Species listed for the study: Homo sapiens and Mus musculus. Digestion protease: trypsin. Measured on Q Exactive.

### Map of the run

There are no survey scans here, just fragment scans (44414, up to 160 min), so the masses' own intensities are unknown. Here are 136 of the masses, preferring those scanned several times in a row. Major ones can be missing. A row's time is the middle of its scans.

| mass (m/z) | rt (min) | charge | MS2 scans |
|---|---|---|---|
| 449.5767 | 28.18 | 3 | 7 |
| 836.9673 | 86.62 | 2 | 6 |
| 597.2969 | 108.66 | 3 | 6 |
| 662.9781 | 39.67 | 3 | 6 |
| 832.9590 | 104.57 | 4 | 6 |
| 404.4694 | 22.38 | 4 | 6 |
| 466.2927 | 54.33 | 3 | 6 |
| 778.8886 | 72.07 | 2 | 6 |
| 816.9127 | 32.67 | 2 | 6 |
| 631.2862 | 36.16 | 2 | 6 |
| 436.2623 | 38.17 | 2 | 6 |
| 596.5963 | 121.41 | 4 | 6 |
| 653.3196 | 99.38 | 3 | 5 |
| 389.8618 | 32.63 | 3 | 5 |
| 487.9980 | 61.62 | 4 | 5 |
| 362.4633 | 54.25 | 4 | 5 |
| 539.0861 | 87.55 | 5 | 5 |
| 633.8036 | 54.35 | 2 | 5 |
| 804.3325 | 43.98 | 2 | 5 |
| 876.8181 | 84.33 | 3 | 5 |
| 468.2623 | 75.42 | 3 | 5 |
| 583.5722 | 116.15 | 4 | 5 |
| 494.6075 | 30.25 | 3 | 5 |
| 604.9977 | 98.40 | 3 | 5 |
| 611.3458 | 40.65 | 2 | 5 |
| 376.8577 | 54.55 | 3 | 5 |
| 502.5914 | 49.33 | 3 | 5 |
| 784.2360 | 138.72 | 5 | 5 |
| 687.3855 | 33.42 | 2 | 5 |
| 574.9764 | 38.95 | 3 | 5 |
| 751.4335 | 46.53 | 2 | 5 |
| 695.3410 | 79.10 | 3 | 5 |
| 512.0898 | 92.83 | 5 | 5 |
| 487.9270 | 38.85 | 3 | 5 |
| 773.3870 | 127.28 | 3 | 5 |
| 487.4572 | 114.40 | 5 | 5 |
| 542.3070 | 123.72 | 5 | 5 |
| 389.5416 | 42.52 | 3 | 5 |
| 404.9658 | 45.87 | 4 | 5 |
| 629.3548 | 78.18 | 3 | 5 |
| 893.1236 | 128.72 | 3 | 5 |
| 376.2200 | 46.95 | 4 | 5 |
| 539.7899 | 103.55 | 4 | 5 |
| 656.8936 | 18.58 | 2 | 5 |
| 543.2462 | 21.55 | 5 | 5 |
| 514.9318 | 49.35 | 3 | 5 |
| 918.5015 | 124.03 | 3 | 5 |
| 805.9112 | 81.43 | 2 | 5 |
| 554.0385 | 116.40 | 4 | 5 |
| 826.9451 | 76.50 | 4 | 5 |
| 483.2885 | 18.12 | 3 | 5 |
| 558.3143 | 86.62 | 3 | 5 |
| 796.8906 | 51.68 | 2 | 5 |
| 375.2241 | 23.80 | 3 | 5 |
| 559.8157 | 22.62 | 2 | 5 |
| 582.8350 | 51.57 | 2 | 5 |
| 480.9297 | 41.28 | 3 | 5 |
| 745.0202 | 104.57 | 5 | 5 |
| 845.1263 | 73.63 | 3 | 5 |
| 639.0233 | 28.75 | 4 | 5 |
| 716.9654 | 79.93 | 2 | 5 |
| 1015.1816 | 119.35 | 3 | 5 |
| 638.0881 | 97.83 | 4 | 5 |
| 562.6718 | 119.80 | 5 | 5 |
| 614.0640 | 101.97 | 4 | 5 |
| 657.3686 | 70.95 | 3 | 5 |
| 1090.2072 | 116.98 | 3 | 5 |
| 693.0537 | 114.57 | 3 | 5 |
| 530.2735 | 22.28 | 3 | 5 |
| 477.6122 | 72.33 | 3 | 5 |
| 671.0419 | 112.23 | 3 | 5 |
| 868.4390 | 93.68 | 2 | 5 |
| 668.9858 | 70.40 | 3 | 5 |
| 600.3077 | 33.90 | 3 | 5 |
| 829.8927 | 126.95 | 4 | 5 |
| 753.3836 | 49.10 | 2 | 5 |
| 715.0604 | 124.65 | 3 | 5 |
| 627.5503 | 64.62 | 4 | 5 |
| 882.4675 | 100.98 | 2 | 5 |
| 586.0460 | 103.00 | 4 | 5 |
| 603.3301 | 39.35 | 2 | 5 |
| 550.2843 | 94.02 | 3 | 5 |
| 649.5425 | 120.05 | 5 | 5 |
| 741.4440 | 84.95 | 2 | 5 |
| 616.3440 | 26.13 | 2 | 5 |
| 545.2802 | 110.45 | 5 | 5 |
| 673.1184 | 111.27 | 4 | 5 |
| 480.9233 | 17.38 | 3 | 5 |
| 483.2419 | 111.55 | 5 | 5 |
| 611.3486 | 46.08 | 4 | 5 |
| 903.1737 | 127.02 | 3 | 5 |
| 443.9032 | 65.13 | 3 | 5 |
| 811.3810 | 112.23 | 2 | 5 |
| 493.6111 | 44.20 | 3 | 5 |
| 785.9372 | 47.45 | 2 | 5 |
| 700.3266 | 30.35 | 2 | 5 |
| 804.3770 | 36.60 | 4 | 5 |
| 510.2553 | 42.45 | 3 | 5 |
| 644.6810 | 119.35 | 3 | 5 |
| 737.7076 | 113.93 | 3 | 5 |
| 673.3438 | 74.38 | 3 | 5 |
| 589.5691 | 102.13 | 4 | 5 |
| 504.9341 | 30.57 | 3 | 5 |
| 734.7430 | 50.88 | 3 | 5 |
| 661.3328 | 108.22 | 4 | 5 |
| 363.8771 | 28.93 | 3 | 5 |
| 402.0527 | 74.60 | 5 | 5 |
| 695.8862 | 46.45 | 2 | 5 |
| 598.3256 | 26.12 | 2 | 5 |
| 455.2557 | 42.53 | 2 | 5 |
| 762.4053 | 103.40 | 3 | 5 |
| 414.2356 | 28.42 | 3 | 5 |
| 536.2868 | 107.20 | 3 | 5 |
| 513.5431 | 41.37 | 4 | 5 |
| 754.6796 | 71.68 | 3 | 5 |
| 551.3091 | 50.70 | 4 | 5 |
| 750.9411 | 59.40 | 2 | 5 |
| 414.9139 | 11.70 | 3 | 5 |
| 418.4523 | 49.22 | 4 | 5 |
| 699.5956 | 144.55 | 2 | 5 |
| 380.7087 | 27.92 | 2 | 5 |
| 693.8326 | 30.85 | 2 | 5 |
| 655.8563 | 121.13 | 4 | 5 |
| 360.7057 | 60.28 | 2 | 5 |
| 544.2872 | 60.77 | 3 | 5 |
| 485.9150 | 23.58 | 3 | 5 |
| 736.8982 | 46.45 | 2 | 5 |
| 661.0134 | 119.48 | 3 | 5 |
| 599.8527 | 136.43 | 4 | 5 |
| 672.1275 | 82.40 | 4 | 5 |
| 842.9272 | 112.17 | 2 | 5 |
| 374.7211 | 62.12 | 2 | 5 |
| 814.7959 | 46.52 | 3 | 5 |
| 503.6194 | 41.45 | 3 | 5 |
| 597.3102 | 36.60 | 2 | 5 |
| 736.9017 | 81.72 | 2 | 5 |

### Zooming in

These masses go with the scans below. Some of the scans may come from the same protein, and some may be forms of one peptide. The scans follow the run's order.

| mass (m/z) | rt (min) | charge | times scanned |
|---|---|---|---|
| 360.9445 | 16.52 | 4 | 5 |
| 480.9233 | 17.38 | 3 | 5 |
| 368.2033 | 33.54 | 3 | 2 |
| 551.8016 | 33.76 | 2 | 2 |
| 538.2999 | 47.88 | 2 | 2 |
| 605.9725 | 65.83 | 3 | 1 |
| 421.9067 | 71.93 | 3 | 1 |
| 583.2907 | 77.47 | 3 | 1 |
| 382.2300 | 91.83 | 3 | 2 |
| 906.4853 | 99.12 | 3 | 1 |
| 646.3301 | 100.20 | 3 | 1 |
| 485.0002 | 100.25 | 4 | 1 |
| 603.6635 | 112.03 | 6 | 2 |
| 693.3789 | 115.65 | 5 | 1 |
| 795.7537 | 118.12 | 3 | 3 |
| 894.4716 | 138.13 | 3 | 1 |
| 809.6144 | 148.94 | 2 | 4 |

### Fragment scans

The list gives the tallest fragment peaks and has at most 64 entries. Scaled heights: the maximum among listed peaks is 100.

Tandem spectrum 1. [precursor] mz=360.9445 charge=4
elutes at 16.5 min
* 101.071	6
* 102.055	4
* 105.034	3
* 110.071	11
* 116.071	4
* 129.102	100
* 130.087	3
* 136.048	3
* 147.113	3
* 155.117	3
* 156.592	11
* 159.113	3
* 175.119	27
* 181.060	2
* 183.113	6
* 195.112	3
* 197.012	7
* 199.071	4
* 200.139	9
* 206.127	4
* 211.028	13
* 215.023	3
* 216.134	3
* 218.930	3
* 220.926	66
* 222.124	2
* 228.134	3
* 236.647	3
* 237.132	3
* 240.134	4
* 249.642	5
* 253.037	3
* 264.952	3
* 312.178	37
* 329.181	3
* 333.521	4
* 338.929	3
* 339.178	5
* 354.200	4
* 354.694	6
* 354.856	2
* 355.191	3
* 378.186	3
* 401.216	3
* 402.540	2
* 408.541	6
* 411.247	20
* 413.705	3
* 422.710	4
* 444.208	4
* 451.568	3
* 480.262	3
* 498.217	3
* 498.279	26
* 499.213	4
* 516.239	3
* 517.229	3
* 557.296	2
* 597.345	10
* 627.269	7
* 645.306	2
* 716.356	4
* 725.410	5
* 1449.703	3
Fragment matches:
175.119 → y1
312.178 → y2
156.592 → y2++
411.247 → y3
206.127 → y3++
498.279 → y4
249.642 → y4++
597.345 → y5
725.410 → y6
200.139 → b2
329.181 → b3
444.208 → b4
716.356 → b7
422.710 → b8++
480.262 → y4-H2O
354.200 → y6-H2O++
354.694 → y6-NH3++
183.113 → b2-NH3
413.705 → b8-H2O++
401.216 → int(GSKQ)
101.071 → immonium Q
102.055 → immonium E
110.071 → immonium H
Candidates:
  AKEDGSKQVSVHR - 99%
From: Mitochondrial import inner membrane translocase subunit Tim21 (TIMM21, Q9BVV7)

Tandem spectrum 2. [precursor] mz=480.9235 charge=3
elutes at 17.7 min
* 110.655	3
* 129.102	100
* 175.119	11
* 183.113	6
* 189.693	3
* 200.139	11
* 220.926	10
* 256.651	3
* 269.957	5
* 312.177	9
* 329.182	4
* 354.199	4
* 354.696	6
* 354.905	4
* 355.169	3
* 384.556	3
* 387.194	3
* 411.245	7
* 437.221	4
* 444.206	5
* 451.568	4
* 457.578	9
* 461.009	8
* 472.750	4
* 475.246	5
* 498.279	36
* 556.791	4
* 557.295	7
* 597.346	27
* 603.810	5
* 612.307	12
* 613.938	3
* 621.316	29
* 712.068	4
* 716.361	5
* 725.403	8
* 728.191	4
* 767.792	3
The same neutral mass as scan 1, in a different charge state. Recurring here: that scan's b4, b7, y1, y2, y3, y4, y5 and y6.
Fragment matches:
175.119 → y1
312.177 → y2
411.245 → y3
498.279 → y4
597.346 → y5
725.403 → y6
556.791 → y10++
621.316 → y11++
200.139 → b2
329.182 → b3
444.206 → b4
716.361 → b7
354.199 → y6-H2O++
354.696 → y6-NH3++
612.307 → y11-H2O++
183.113 → b2-NH3
475.246 → p-NH3+++
Candidates:
  AKEDGSKQVSVHR - 99%
From: Mitochondrial import inner membrane translocase subunit Tim21 (TIMM21, Q9BVV7)

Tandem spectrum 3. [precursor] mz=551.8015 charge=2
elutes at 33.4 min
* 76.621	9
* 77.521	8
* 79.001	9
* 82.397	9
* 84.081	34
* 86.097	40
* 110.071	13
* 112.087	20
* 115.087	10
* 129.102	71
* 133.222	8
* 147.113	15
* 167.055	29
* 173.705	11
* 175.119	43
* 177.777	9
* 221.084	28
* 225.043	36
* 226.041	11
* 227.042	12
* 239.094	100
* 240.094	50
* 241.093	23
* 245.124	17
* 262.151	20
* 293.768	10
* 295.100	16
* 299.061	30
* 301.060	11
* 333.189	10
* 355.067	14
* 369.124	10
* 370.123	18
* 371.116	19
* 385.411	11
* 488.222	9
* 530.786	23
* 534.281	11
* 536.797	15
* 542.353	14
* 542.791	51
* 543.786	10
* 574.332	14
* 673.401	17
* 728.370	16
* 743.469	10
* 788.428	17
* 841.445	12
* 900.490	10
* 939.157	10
Fragment matches:
175.119 → y1
262.151 → y2
574.332 → y5
673.401 → y6
788.428 → y7
728.370 → b7
245.124 → y2-NH3
542.791 → p-H2O++
86.097 → immonium L/I
112.087 → immonium R-NH3
Candidates:
  ASRDVAQLSR - 99%
From: Regulator of microtubule dynamics protein 1 (RMDN1, Q96DB5)

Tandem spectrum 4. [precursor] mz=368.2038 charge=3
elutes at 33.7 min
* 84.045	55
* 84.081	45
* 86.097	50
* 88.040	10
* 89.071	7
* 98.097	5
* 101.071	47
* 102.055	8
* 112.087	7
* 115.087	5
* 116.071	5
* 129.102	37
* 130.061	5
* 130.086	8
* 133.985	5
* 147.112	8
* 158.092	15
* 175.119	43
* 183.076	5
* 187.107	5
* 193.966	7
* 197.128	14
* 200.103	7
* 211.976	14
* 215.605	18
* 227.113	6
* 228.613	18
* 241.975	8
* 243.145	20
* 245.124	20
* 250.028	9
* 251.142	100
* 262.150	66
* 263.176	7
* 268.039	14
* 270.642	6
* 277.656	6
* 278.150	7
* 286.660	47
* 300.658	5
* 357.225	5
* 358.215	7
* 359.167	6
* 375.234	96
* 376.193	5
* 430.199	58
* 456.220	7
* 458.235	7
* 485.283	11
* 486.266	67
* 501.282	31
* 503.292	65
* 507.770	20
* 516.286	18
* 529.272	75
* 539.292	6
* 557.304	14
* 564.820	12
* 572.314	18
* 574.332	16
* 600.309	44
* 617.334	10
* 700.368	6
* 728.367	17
Same neutral mass as scan 3, in a different charge state and at about the same time. The peaks in common include scan 3's b7, y1, y2 and y5.
Fragment matches:
175.119 → y1
262.150 → y2
375.234 → y3
503.292 → y4
574.332 → y5
516.286 → y9++
158.092 → b3++
430.199 → b4
215.605 → b4++
529.272 → b5
600.309 → b6
300.658 → b6++
728.367 → b7
245.124 → y2-NH3
357.225 → y3-H2O
485.283 → y4-H2O
486.266 → y4-NH3
243.145 → y4-H2O++
557.304 → y5-NH3
507.770 → y9-NH3++
572.314 → a6
700.368 → a7
200.103 → int(AQ)
359.167 → int(SRD)
458.235 → int(SRDV)
84.045 → immonium Q-NH3
86.097 → immonium L/I
88.040 → immonium D
101.071 → immonium Q
112.087 → immonium R-NH3
Candidates:
  ASRDVAQLSR - 99%
From: Regulator of microtubule dynamics protein 1 (RMDN1, Q96DB5)

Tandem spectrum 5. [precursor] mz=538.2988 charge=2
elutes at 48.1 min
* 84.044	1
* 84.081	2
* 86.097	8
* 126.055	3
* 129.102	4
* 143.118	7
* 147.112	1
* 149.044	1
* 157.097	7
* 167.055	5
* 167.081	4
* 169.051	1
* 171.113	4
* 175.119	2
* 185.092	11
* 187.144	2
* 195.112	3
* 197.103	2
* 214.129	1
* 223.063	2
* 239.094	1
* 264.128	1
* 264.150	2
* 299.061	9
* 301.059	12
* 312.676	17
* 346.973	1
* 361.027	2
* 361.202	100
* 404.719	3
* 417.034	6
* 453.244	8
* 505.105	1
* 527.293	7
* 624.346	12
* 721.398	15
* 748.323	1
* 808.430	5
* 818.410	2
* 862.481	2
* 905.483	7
Fragment matches:
175.119 → y1
527.293 → y5
264.150 → y5++
624.346 → y6
312.676 → y6++
721.398 → y7
361.202 → y7++
808.430 → y8
404.719 → y8++
905.483 → y9
453.244 → y9++
171.113 → b2
143.118 → a2
157.097 → int(PS-CO)
167.081 → int(PS-H2O)
185.092 → int(PS)
195.112 → int(PP)
Candidates:
  AVPSPPPASPR - 99%
From: Serine protease HTRA2, mitochondrial (HTRA2, O43464)

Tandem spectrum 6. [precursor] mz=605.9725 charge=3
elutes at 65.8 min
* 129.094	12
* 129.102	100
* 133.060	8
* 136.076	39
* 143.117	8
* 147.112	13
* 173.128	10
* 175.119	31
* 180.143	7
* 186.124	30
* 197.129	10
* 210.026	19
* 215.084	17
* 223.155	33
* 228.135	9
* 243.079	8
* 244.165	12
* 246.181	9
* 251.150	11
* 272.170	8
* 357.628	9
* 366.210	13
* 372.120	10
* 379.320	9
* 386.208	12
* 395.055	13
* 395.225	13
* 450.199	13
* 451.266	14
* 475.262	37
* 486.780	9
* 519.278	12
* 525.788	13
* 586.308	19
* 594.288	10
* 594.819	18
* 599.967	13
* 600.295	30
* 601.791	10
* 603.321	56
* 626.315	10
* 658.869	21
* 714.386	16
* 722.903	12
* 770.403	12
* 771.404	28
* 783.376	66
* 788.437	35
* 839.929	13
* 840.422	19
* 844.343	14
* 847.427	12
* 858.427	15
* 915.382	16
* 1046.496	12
Fragment matches:
175.119 → y1
475.262 → y4
603.321 → y5
366.210 → y6++
788.437 → y7
451.266 → y8++
486.780 → y9++
594.819 → y11++
658.869 → y12++
722.903 → y13++
243.079 → b2
372.120 → b3
844.343 → b7
915.382 → b8
714.386 → y6-NH3
771.404 → y7-NH3
386.208 → y7-NH3++
586.308 → y11-NH3++
215.084 → a2
599.967 → p-H2O+++
600.295 → p-NH3+++
186.124 → int(GK)
Candidates:
  C(pyrocam)VEQKTDALGKQSVNR - 75%
  another sequence or form - 25%
From: ATP synthase mitochondrial F1 complex assembly factor 1 (ATPAF1, Q5TC12), if the peptide is right

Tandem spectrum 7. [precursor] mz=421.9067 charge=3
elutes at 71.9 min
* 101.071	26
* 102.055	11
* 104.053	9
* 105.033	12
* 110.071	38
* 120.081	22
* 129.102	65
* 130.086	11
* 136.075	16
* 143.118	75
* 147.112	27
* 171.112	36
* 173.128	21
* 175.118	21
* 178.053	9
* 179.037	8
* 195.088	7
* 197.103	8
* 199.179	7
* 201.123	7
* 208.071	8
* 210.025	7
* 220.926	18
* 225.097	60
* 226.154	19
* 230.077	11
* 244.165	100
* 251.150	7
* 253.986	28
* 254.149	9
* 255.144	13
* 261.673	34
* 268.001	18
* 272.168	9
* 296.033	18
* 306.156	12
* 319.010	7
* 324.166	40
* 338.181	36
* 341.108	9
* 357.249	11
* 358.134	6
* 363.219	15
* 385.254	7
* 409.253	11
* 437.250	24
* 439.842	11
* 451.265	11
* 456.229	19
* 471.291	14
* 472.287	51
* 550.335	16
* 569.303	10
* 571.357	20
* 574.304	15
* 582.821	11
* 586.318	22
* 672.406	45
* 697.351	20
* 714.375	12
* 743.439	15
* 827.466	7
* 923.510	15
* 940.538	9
Fragment matches:
147.112 → y1
244.165 → y2
357.249 → y3
471.291 → y4
586.318 → y5
714.375 → y6
827.466 → y7
940.538 → y8
582.821 → y10++
324.166 → b3
437.250 → b4
550.335 → b5
129.102 → y1-H2O
130.086 → y1-NH3
226.154 → y2-H2O
697.351 → y6-NH3
923.510 → y8-NH3
574.304 → y10-NH3++
306.156 → b3-H2O
409.253 → a4
338.181 → int(SHL)
358.134 → int(QDN)
451.265 → int(SHLL)
101.071 → immonium Q
110.071 → immonium H
Candidates:
  VSHLLQDNLPK - 99%
From: 5-aminolevulinate synthase, non-specific, mitochondrial (ALAS1, P13196)

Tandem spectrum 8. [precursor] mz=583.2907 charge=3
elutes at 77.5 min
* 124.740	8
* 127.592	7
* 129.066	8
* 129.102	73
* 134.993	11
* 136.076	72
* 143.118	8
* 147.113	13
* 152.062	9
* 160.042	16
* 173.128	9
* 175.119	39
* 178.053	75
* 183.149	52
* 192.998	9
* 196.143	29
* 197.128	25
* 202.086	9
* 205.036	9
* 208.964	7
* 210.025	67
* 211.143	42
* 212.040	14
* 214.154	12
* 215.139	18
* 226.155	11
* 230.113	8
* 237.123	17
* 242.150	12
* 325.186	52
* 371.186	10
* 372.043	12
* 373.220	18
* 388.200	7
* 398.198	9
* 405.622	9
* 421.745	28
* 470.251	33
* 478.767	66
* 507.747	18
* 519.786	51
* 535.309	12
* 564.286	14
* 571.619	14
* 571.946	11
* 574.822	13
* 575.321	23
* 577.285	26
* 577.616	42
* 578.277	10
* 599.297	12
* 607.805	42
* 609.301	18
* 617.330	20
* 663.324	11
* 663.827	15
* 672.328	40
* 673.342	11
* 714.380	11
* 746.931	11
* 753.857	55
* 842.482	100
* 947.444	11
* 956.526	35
Fragment matches:
175.119 → y1
371.186 → y6++
507.747 → y9++
564.286 → y10++
607.805 → y11++
672.328 → y12++
753.857 → y13++
242.150 → b2
398.198 → y7-NH3++
663.324 → y12-H2O++
214.154 → a2
577.285 → p-H2O+++
577.616 → p-NH3+++
136.076 → immonium Y
663.827 → y12-H2O++ M+1
Candidates:
  QLYESLMAAHASRDR - 99%
From: Protein MIX23 (MIX23, Q4VC31)

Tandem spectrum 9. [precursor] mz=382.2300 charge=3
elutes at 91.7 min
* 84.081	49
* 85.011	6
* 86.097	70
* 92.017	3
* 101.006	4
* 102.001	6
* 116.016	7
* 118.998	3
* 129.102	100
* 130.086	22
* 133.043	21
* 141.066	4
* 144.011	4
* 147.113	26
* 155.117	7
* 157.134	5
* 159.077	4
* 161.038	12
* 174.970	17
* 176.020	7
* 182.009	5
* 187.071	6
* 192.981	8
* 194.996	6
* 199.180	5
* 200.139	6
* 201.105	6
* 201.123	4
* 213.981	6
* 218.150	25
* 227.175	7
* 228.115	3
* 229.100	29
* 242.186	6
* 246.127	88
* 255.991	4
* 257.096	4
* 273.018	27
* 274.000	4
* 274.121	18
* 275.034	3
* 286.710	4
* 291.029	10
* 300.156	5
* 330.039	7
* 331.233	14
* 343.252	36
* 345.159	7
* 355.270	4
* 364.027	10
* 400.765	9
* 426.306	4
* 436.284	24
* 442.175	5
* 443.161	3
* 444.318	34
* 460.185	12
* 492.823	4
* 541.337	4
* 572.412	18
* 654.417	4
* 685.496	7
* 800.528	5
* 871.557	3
Fragment matches:
147.113 → y1
218.150 → y2
331.233 → y3
444.318 → y4
572.412 → y5
286.710 → y5++
685.496 → y6
343.252 → y6++
800.528 → y7
400.765 → y7++
871.557 → y8
436.284 → y8++
492.823 → y9++
274.121 → b2
345.159 → b3
460.185 → b4
129.102 → y1-H2O
130.086 → y1-NH3
200.139 → y2-H2O
201.123 → y2-NH3
426.306 → y4-H2O
442.175 → b4-H2O
133.043 → a1
246.127 → a2
159.077 → int(AD-CO)
187.071 → int(AD)
199.180 → int(LL-CO)
227.175 → int(LL)
242.186 → int(LK)
300.156 → int(IAD)
355.270 → int(LKL)
84.081 → immonium K-NH3
86.097 → immonium L/I
Candidates:
  C(cam)IADLKLLAK - 99%
From: ATP synthase peripheral stalk subunit b, mitochondrial (ATP5PB, P24539)

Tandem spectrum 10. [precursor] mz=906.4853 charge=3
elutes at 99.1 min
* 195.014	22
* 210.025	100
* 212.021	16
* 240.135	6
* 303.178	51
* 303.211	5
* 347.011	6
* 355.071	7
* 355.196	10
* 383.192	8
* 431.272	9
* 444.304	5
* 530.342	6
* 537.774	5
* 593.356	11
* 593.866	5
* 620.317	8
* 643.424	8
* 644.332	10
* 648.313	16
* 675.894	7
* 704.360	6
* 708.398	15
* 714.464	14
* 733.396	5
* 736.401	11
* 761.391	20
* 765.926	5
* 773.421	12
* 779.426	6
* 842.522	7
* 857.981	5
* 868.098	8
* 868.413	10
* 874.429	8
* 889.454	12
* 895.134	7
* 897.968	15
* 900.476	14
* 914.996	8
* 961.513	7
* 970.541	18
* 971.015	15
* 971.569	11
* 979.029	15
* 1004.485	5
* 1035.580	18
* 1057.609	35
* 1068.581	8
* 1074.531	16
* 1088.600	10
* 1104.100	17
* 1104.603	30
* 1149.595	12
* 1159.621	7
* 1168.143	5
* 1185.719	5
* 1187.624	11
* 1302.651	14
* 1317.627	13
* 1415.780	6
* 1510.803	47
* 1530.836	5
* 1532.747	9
Fragment matches:
303.211 → y2
431.272 → y3
530.342 → y4
643.424 → y5
714.464 → y6
842.522 → y7
1057.609 → y9
1185.719 → y10
593.356 → y10++
1415.780 → y12
708.398 → y12++
1530.836 → y13
765.926 → y13++
857.981 → y15++
914.996 → y16++
979.029 → y17++
1035.580 → y18++
1104.100 → y19++
1168.143 → y20++
383.192 → b4
648.313 → b6
761.391 → b7
889.454 → b8
1074.531 → b10
537.774 → b10++
1187.624 → b11
1302.651 → b12
1532.747 → b14
874.429 → b16++
1159.621 → y20-NH3++
355.196 → a4
620.317 → a6
733.396 → a7
900.476 → p-H2O+++
1104.603 → y19++ M+1
Candidates:
  (pyro)-QASIQHIQNAIDTEKSQQALVQKR - 99%
From: ATP synthase peripheral stalk subunit b, mitochondrial (ATP5PB, P24539)

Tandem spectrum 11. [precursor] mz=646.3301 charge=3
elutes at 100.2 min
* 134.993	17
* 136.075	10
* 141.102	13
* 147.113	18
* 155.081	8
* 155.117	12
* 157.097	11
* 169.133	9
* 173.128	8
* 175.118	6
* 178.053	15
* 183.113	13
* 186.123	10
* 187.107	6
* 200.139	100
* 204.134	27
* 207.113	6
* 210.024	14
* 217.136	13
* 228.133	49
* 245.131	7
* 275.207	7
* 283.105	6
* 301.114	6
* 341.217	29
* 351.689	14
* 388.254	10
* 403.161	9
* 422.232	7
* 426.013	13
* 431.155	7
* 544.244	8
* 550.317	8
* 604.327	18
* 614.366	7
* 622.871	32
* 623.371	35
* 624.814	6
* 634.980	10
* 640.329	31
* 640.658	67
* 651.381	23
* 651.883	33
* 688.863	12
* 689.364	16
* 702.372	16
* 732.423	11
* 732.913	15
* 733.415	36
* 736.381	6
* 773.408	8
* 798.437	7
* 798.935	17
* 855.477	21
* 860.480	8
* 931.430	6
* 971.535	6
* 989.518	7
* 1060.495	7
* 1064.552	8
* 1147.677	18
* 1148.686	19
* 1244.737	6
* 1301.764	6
Fragment matches:
147.113 → y1
204.134 → y2
388.254 → y4
604.327 → y6
732.423 → y7
860.480 → y8
989.518 → y9
624.814 → y11++
688.863 → y12++
301.114 → b3
689.364 → b6
186.123 → y2-H2O
187.107 → y2-NH3
422.232 → y8-NH3++
283.105 → b3-H2O
431.155 → b4-NH3
544.244 → b5-NH3
931.430 → b8-NH3
640.329 → p-H2O+++
640.658 → p-NH3+++
Candidates:
  QGDFIKC(cam)VEQKTDALGK - 99%
From: ATP synthase mitochondrial F1 complex assembly factor 1 (ATPAF1, Q5TC12)

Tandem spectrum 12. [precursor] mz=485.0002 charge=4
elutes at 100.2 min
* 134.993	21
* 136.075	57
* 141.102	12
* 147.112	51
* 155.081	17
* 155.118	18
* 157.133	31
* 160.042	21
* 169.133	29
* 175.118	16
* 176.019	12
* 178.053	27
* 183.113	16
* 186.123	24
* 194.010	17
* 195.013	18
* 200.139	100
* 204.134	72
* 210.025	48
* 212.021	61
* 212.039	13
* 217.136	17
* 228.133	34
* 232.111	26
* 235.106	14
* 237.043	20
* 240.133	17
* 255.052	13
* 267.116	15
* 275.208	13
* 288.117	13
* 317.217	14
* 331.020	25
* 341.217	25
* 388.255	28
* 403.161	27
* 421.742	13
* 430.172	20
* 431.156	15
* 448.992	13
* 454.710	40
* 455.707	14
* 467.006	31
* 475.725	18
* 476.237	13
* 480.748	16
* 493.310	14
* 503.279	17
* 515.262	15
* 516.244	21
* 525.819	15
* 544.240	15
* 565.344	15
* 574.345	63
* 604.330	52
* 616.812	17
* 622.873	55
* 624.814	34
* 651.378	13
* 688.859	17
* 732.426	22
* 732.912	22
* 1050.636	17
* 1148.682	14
The same neutral mass as scan 11, at another charge and at about the same time. The peaks in common include scan 11's y1, y2, y4, y6, y7, y11++ and y12++.
Fragment matches:
147.112 → y1
204.134 → y2
317.217 → y3
388.255 → y4
503.279 → y5
604.330 → y6
732.426 → y7
624.814 → y11++
688.859 → y12++
186.123 → y2-H2O
421.742 → y8-H2O++
430.172 → b4-H2O
431.156 → b4-NH3
544.240 → b5-NH3
480.748 → p-NH3++++
288.117 → int(TDA)
Candidates:
  QGDFIKC(cam)VEQKTDALGK - 99%
From: ATP synthase mitochondrial F1 complex assembly factor 1 (ATPAF1, Q5TC12)

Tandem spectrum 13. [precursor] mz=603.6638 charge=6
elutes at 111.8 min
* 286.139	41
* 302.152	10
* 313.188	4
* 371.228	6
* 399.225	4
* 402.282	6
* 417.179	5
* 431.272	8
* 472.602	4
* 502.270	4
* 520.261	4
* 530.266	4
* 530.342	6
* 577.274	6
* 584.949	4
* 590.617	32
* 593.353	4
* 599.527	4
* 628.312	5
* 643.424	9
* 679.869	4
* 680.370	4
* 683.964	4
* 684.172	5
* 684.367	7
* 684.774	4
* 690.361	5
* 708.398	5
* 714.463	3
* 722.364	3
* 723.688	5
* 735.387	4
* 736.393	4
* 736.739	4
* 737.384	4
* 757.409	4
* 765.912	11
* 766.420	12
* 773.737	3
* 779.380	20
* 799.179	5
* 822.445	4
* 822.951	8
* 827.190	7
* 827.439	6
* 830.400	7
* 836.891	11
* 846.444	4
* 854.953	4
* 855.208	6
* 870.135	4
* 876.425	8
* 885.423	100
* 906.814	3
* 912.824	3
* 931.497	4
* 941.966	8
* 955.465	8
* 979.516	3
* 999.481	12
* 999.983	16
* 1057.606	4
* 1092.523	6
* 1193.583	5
Relative to scan 10, the neutral mass is about 899.51 Da heavier. Recurring here: that scan's y3, y4, y5, y6, y9, y10++, y12++ and y13++.
Fragment matches:
431.272 → y3
530.342 → y4
643.424 → y5
714.463 → y6
1057.606 → y9
593.353 → y10++
708.398 → y12++
472.602 → y12+++
765.912 → y13++
822.445 → y14++
736.393 → y19+++
313.188 → b3
684.367 → b6
757.409 → y13-NH3++
737.384 → b7-H2O
766.420 → y13++ M+1
Candidates:
  LAQLEEAKQASIQHIQNAIDTEKSQQALVQKR - 90%
From: ATP synthase peripheral stalk subunit b, mitochondrial (ATP5PB, P24539)
Apparently also in the isolation window: IMGLDLPDGGHLTHGYMSDVKR, charge 4, m/z 603.80; its peaks: b3 302.152, y3 402.282, b5 530.266, y8 955.465, y9 1092.523

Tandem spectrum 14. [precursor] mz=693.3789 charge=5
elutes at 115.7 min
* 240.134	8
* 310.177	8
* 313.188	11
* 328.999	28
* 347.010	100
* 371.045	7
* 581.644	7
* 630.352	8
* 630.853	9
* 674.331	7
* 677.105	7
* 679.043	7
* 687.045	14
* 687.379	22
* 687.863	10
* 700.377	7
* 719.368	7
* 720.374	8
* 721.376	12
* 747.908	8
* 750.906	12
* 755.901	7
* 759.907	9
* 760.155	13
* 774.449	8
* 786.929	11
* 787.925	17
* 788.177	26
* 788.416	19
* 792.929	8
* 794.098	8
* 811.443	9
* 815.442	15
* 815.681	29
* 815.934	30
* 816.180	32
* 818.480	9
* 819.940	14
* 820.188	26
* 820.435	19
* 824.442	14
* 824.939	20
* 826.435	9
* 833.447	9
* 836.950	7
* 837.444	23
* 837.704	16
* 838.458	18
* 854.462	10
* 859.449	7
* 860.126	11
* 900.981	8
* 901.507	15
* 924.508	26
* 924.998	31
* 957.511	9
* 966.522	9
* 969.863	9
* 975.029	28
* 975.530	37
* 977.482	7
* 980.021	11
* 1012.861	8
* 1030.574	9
Fragment matches:
901.507 → y8
630.352 → y11++
687.863 → y12++
836.950 → y15++
900.981 → y16++
957.511 → y17++
860.126 → y23+++
313.188 → b3
630.853 → y11++ M+1
837.444 → y15++ M+1
Candidates:
  LAQLEEAKQASIQHIQNAIDTEKSQQALVQK with an M+2 precursor - 85%
  another sequence or form - 15%
From: ATP synthase peripheral stalk subunit b, mitochondrial (ATP5PB, P24539)

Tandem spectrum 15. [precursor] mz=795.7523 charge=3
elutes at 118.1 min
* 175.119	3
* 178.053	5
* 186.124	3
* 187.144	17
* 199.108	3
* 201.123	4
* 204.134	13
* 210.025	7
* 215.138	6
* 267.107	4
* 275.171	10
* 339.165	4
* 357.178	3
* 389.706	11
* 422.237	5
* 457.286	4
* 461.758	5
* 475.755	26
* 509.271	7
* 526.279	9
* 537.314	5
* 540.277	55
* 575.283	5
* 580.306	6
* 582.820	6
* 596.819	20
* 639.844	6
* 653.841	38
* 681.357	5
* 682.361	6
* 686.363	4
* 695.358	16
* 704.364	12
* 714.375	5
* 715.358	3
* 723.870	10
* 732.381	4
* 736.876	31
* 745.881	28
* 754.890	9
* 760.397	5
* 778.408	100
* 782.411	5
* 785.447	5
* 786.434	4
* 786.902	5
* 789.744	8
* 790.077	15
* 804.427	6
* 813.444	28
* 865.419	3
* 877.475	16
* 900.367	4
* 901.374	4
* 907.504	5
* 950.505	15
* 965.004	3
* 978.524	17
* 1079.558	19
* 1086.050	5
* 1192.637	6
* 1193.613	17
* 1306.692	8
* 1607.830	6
Fragment matches:
204.134 → y2
275.171 → y3
422.237 → y4
509.271 → y5
580.306 → y6
681.357 → y7
778.408 → y8
389.706 → y8++
877.475 → y9
978.524 → y10
1193.613 → y12
786.902 → y15++
1086.050 → y20++
215.138 → b2
714.375 → b6
813.444 → b7
950.505 → b8
475.755 → b8++
540.277 → b9++
1192.637 → b10
596.819 → b10++
653.841 → b11++
704.364 → b12++
754.890 → b13++
1607.830 → b14
804.427 → b14++
186.124 → y2-H2O
760.397 → y8-H2O
695.358 → b12-H2O++
745.881 → b13-H2O++
187.144 → a2
785.447 → a7
789.744 → p-H2O+++
790.077 → p-NH3+++
199.108 → int(PT)
201.123 → int(TV)
267.107 → int(HE)
339.165 → int(ELN-H2O)
357.178 → int(ELN)
575.283 → int(PTASFA)
Candidates:
  TIDDRIVHELNTTVPTASFAGK - 99%
From: Protein MIX23 (MIX23, Q4VC31)

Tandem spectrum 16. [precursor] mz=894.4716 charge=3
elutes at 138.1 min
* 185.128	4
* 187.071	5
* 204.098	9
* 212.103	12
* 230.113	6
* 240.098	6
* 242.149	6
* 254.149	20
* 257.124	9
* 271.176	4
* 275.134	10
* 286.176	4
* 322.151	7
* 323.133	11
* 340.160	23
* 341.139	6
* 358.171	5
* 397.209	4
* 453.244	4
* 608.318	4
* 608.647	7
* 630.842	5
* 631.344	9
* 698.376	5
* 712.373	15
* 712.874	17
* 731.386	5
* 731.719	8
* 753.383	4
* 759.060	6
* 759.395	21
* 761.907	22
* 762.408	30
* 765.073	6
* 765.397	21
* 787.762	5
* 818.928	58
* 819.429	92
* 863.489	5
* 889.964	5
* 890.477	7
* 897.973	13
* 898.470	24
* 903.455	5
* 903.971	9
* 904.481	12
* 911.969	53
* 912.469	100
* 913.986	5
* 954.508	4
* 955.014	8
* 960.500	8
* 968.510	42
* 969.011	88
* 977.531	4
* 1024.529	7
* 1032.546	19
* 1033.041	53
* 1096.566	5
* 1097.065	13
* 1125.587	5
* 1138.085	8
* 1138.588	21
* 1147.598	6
Fragment matches:
204.098 → y2
275.134 → y3
968.510 → y16++
631.344 → b11++
712.874 → b12++
762.408 → b13++
819.429 → b14++
912.469 → b15++
969.011 → b16++
1033.041 → b17++
1097.065 → b18++
1147.598 → b19++
187.071 → y2-NH3
257.124 → y3-H2O
212.103 → b2-NH3
903.455 → b15-H2O++
960.500 → b16-NH3++
1024.529 → b17-NH3++
1138.588 → b19-H2O++
185.128 → int(IA)
230.113 → int(QT)
242.149 → int(IQ)
254.149 → int(PGV)
286.176 → int(TIA)
340.160 → int(QQT-H2O)
358.171 → int(QQT)
Candidates:
  (carb)-GKPGVYTKVC(cam)KYVNWIQQTIAAN - 55%
  another sequence or form - 45%
From: trypsin (Prss3b, Q9CPN9, Mus musculus), if the peptide is right

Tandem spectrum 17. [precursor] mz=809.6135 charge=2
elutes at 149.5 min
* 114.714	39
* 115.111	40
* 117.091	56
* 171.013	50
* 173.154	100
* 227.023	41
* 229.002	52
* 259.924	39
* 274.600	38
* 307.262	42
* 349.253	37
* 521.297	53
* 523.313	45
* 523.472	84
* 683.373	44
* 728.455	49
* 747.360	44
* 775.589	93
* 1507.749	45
Fragment matches: no assignments
Candidates: no reliable match

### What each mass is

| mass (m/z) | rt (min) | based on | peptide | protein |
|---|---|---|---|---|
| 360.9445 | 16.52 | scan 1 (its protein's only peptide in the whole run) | AKEDGSKQVSVHR | TIMM21 (rests on one peptide) |
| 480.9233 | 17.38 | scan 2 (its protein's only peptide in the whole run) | AKEDGSKQVSVHR | TIMM21 (rests on one peptide) |
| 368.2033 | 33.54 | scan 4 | ASRDVAQLSR | RMDN1 |
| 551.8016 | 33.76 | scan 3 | ASRDVAQLSR | RMDN1 |
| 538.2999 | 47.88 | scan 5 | AVPSPPPASPR | HTRA2 |
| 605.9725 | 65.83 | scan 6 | C(pyrocam)VEQKTDALGKQSVNR (uncertain) | ATPAF1, if the peptide is right |
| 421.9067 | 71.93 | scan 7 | VSHLLQDNLPK | ALAS1 |
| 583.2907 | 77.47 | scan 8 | QLYESLMAAHASRDR | MIX23 |
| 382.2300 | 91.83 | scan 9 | C(cam)IADLKLLAK | ATP5PB |
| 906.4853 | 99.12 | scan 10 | (pyro)-QASIQHIQNAIDTEKSQQALVQKR | ATP5PB |
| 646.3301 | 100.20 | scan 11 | QGDFIKC(cam)VEQKTDALGK | ATPAF1 |
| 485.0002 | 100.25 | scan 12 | QGDFIKC(cam)VEQKTDALGK | ATPAF1 |
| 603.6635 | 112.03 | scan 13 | LAQLEEAKQASIQHIQNAIDTEKSQQALVQKR | ATP5PB |
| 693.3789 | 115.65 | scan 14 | LAQLEEAKQASIQHIQNAIDTEKSQQALVQK with an M+2 precursor | ATP5PB |
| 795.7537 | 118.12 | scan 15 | TIDDRIVHELNTTVPTASFAGK | MIX23 |
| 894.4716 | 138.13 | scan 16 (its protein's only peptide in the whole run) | (carb)-GKPGVYTKVC(cam)KYVNWIQQTIAAN (uncertain) | Prss3b, if the peptide is right (rests on one peptide) |
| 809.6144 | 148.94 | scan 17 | not assigned | - |

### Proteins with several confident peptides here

- Scans 8 and 15: 2 peptides of Protein MIX23 (MIX23, Q4VC31). These scans cover residues 25-46 and 55-69 of its 144 residues.
- Scans 9, 10, 13 and 14: 4 peptides of ATP synthase peripheral stalk subunit b, mitochondrial (ATP5PB, P24539). These scans cover residues 132-163 and 239-248 of its 256 residues.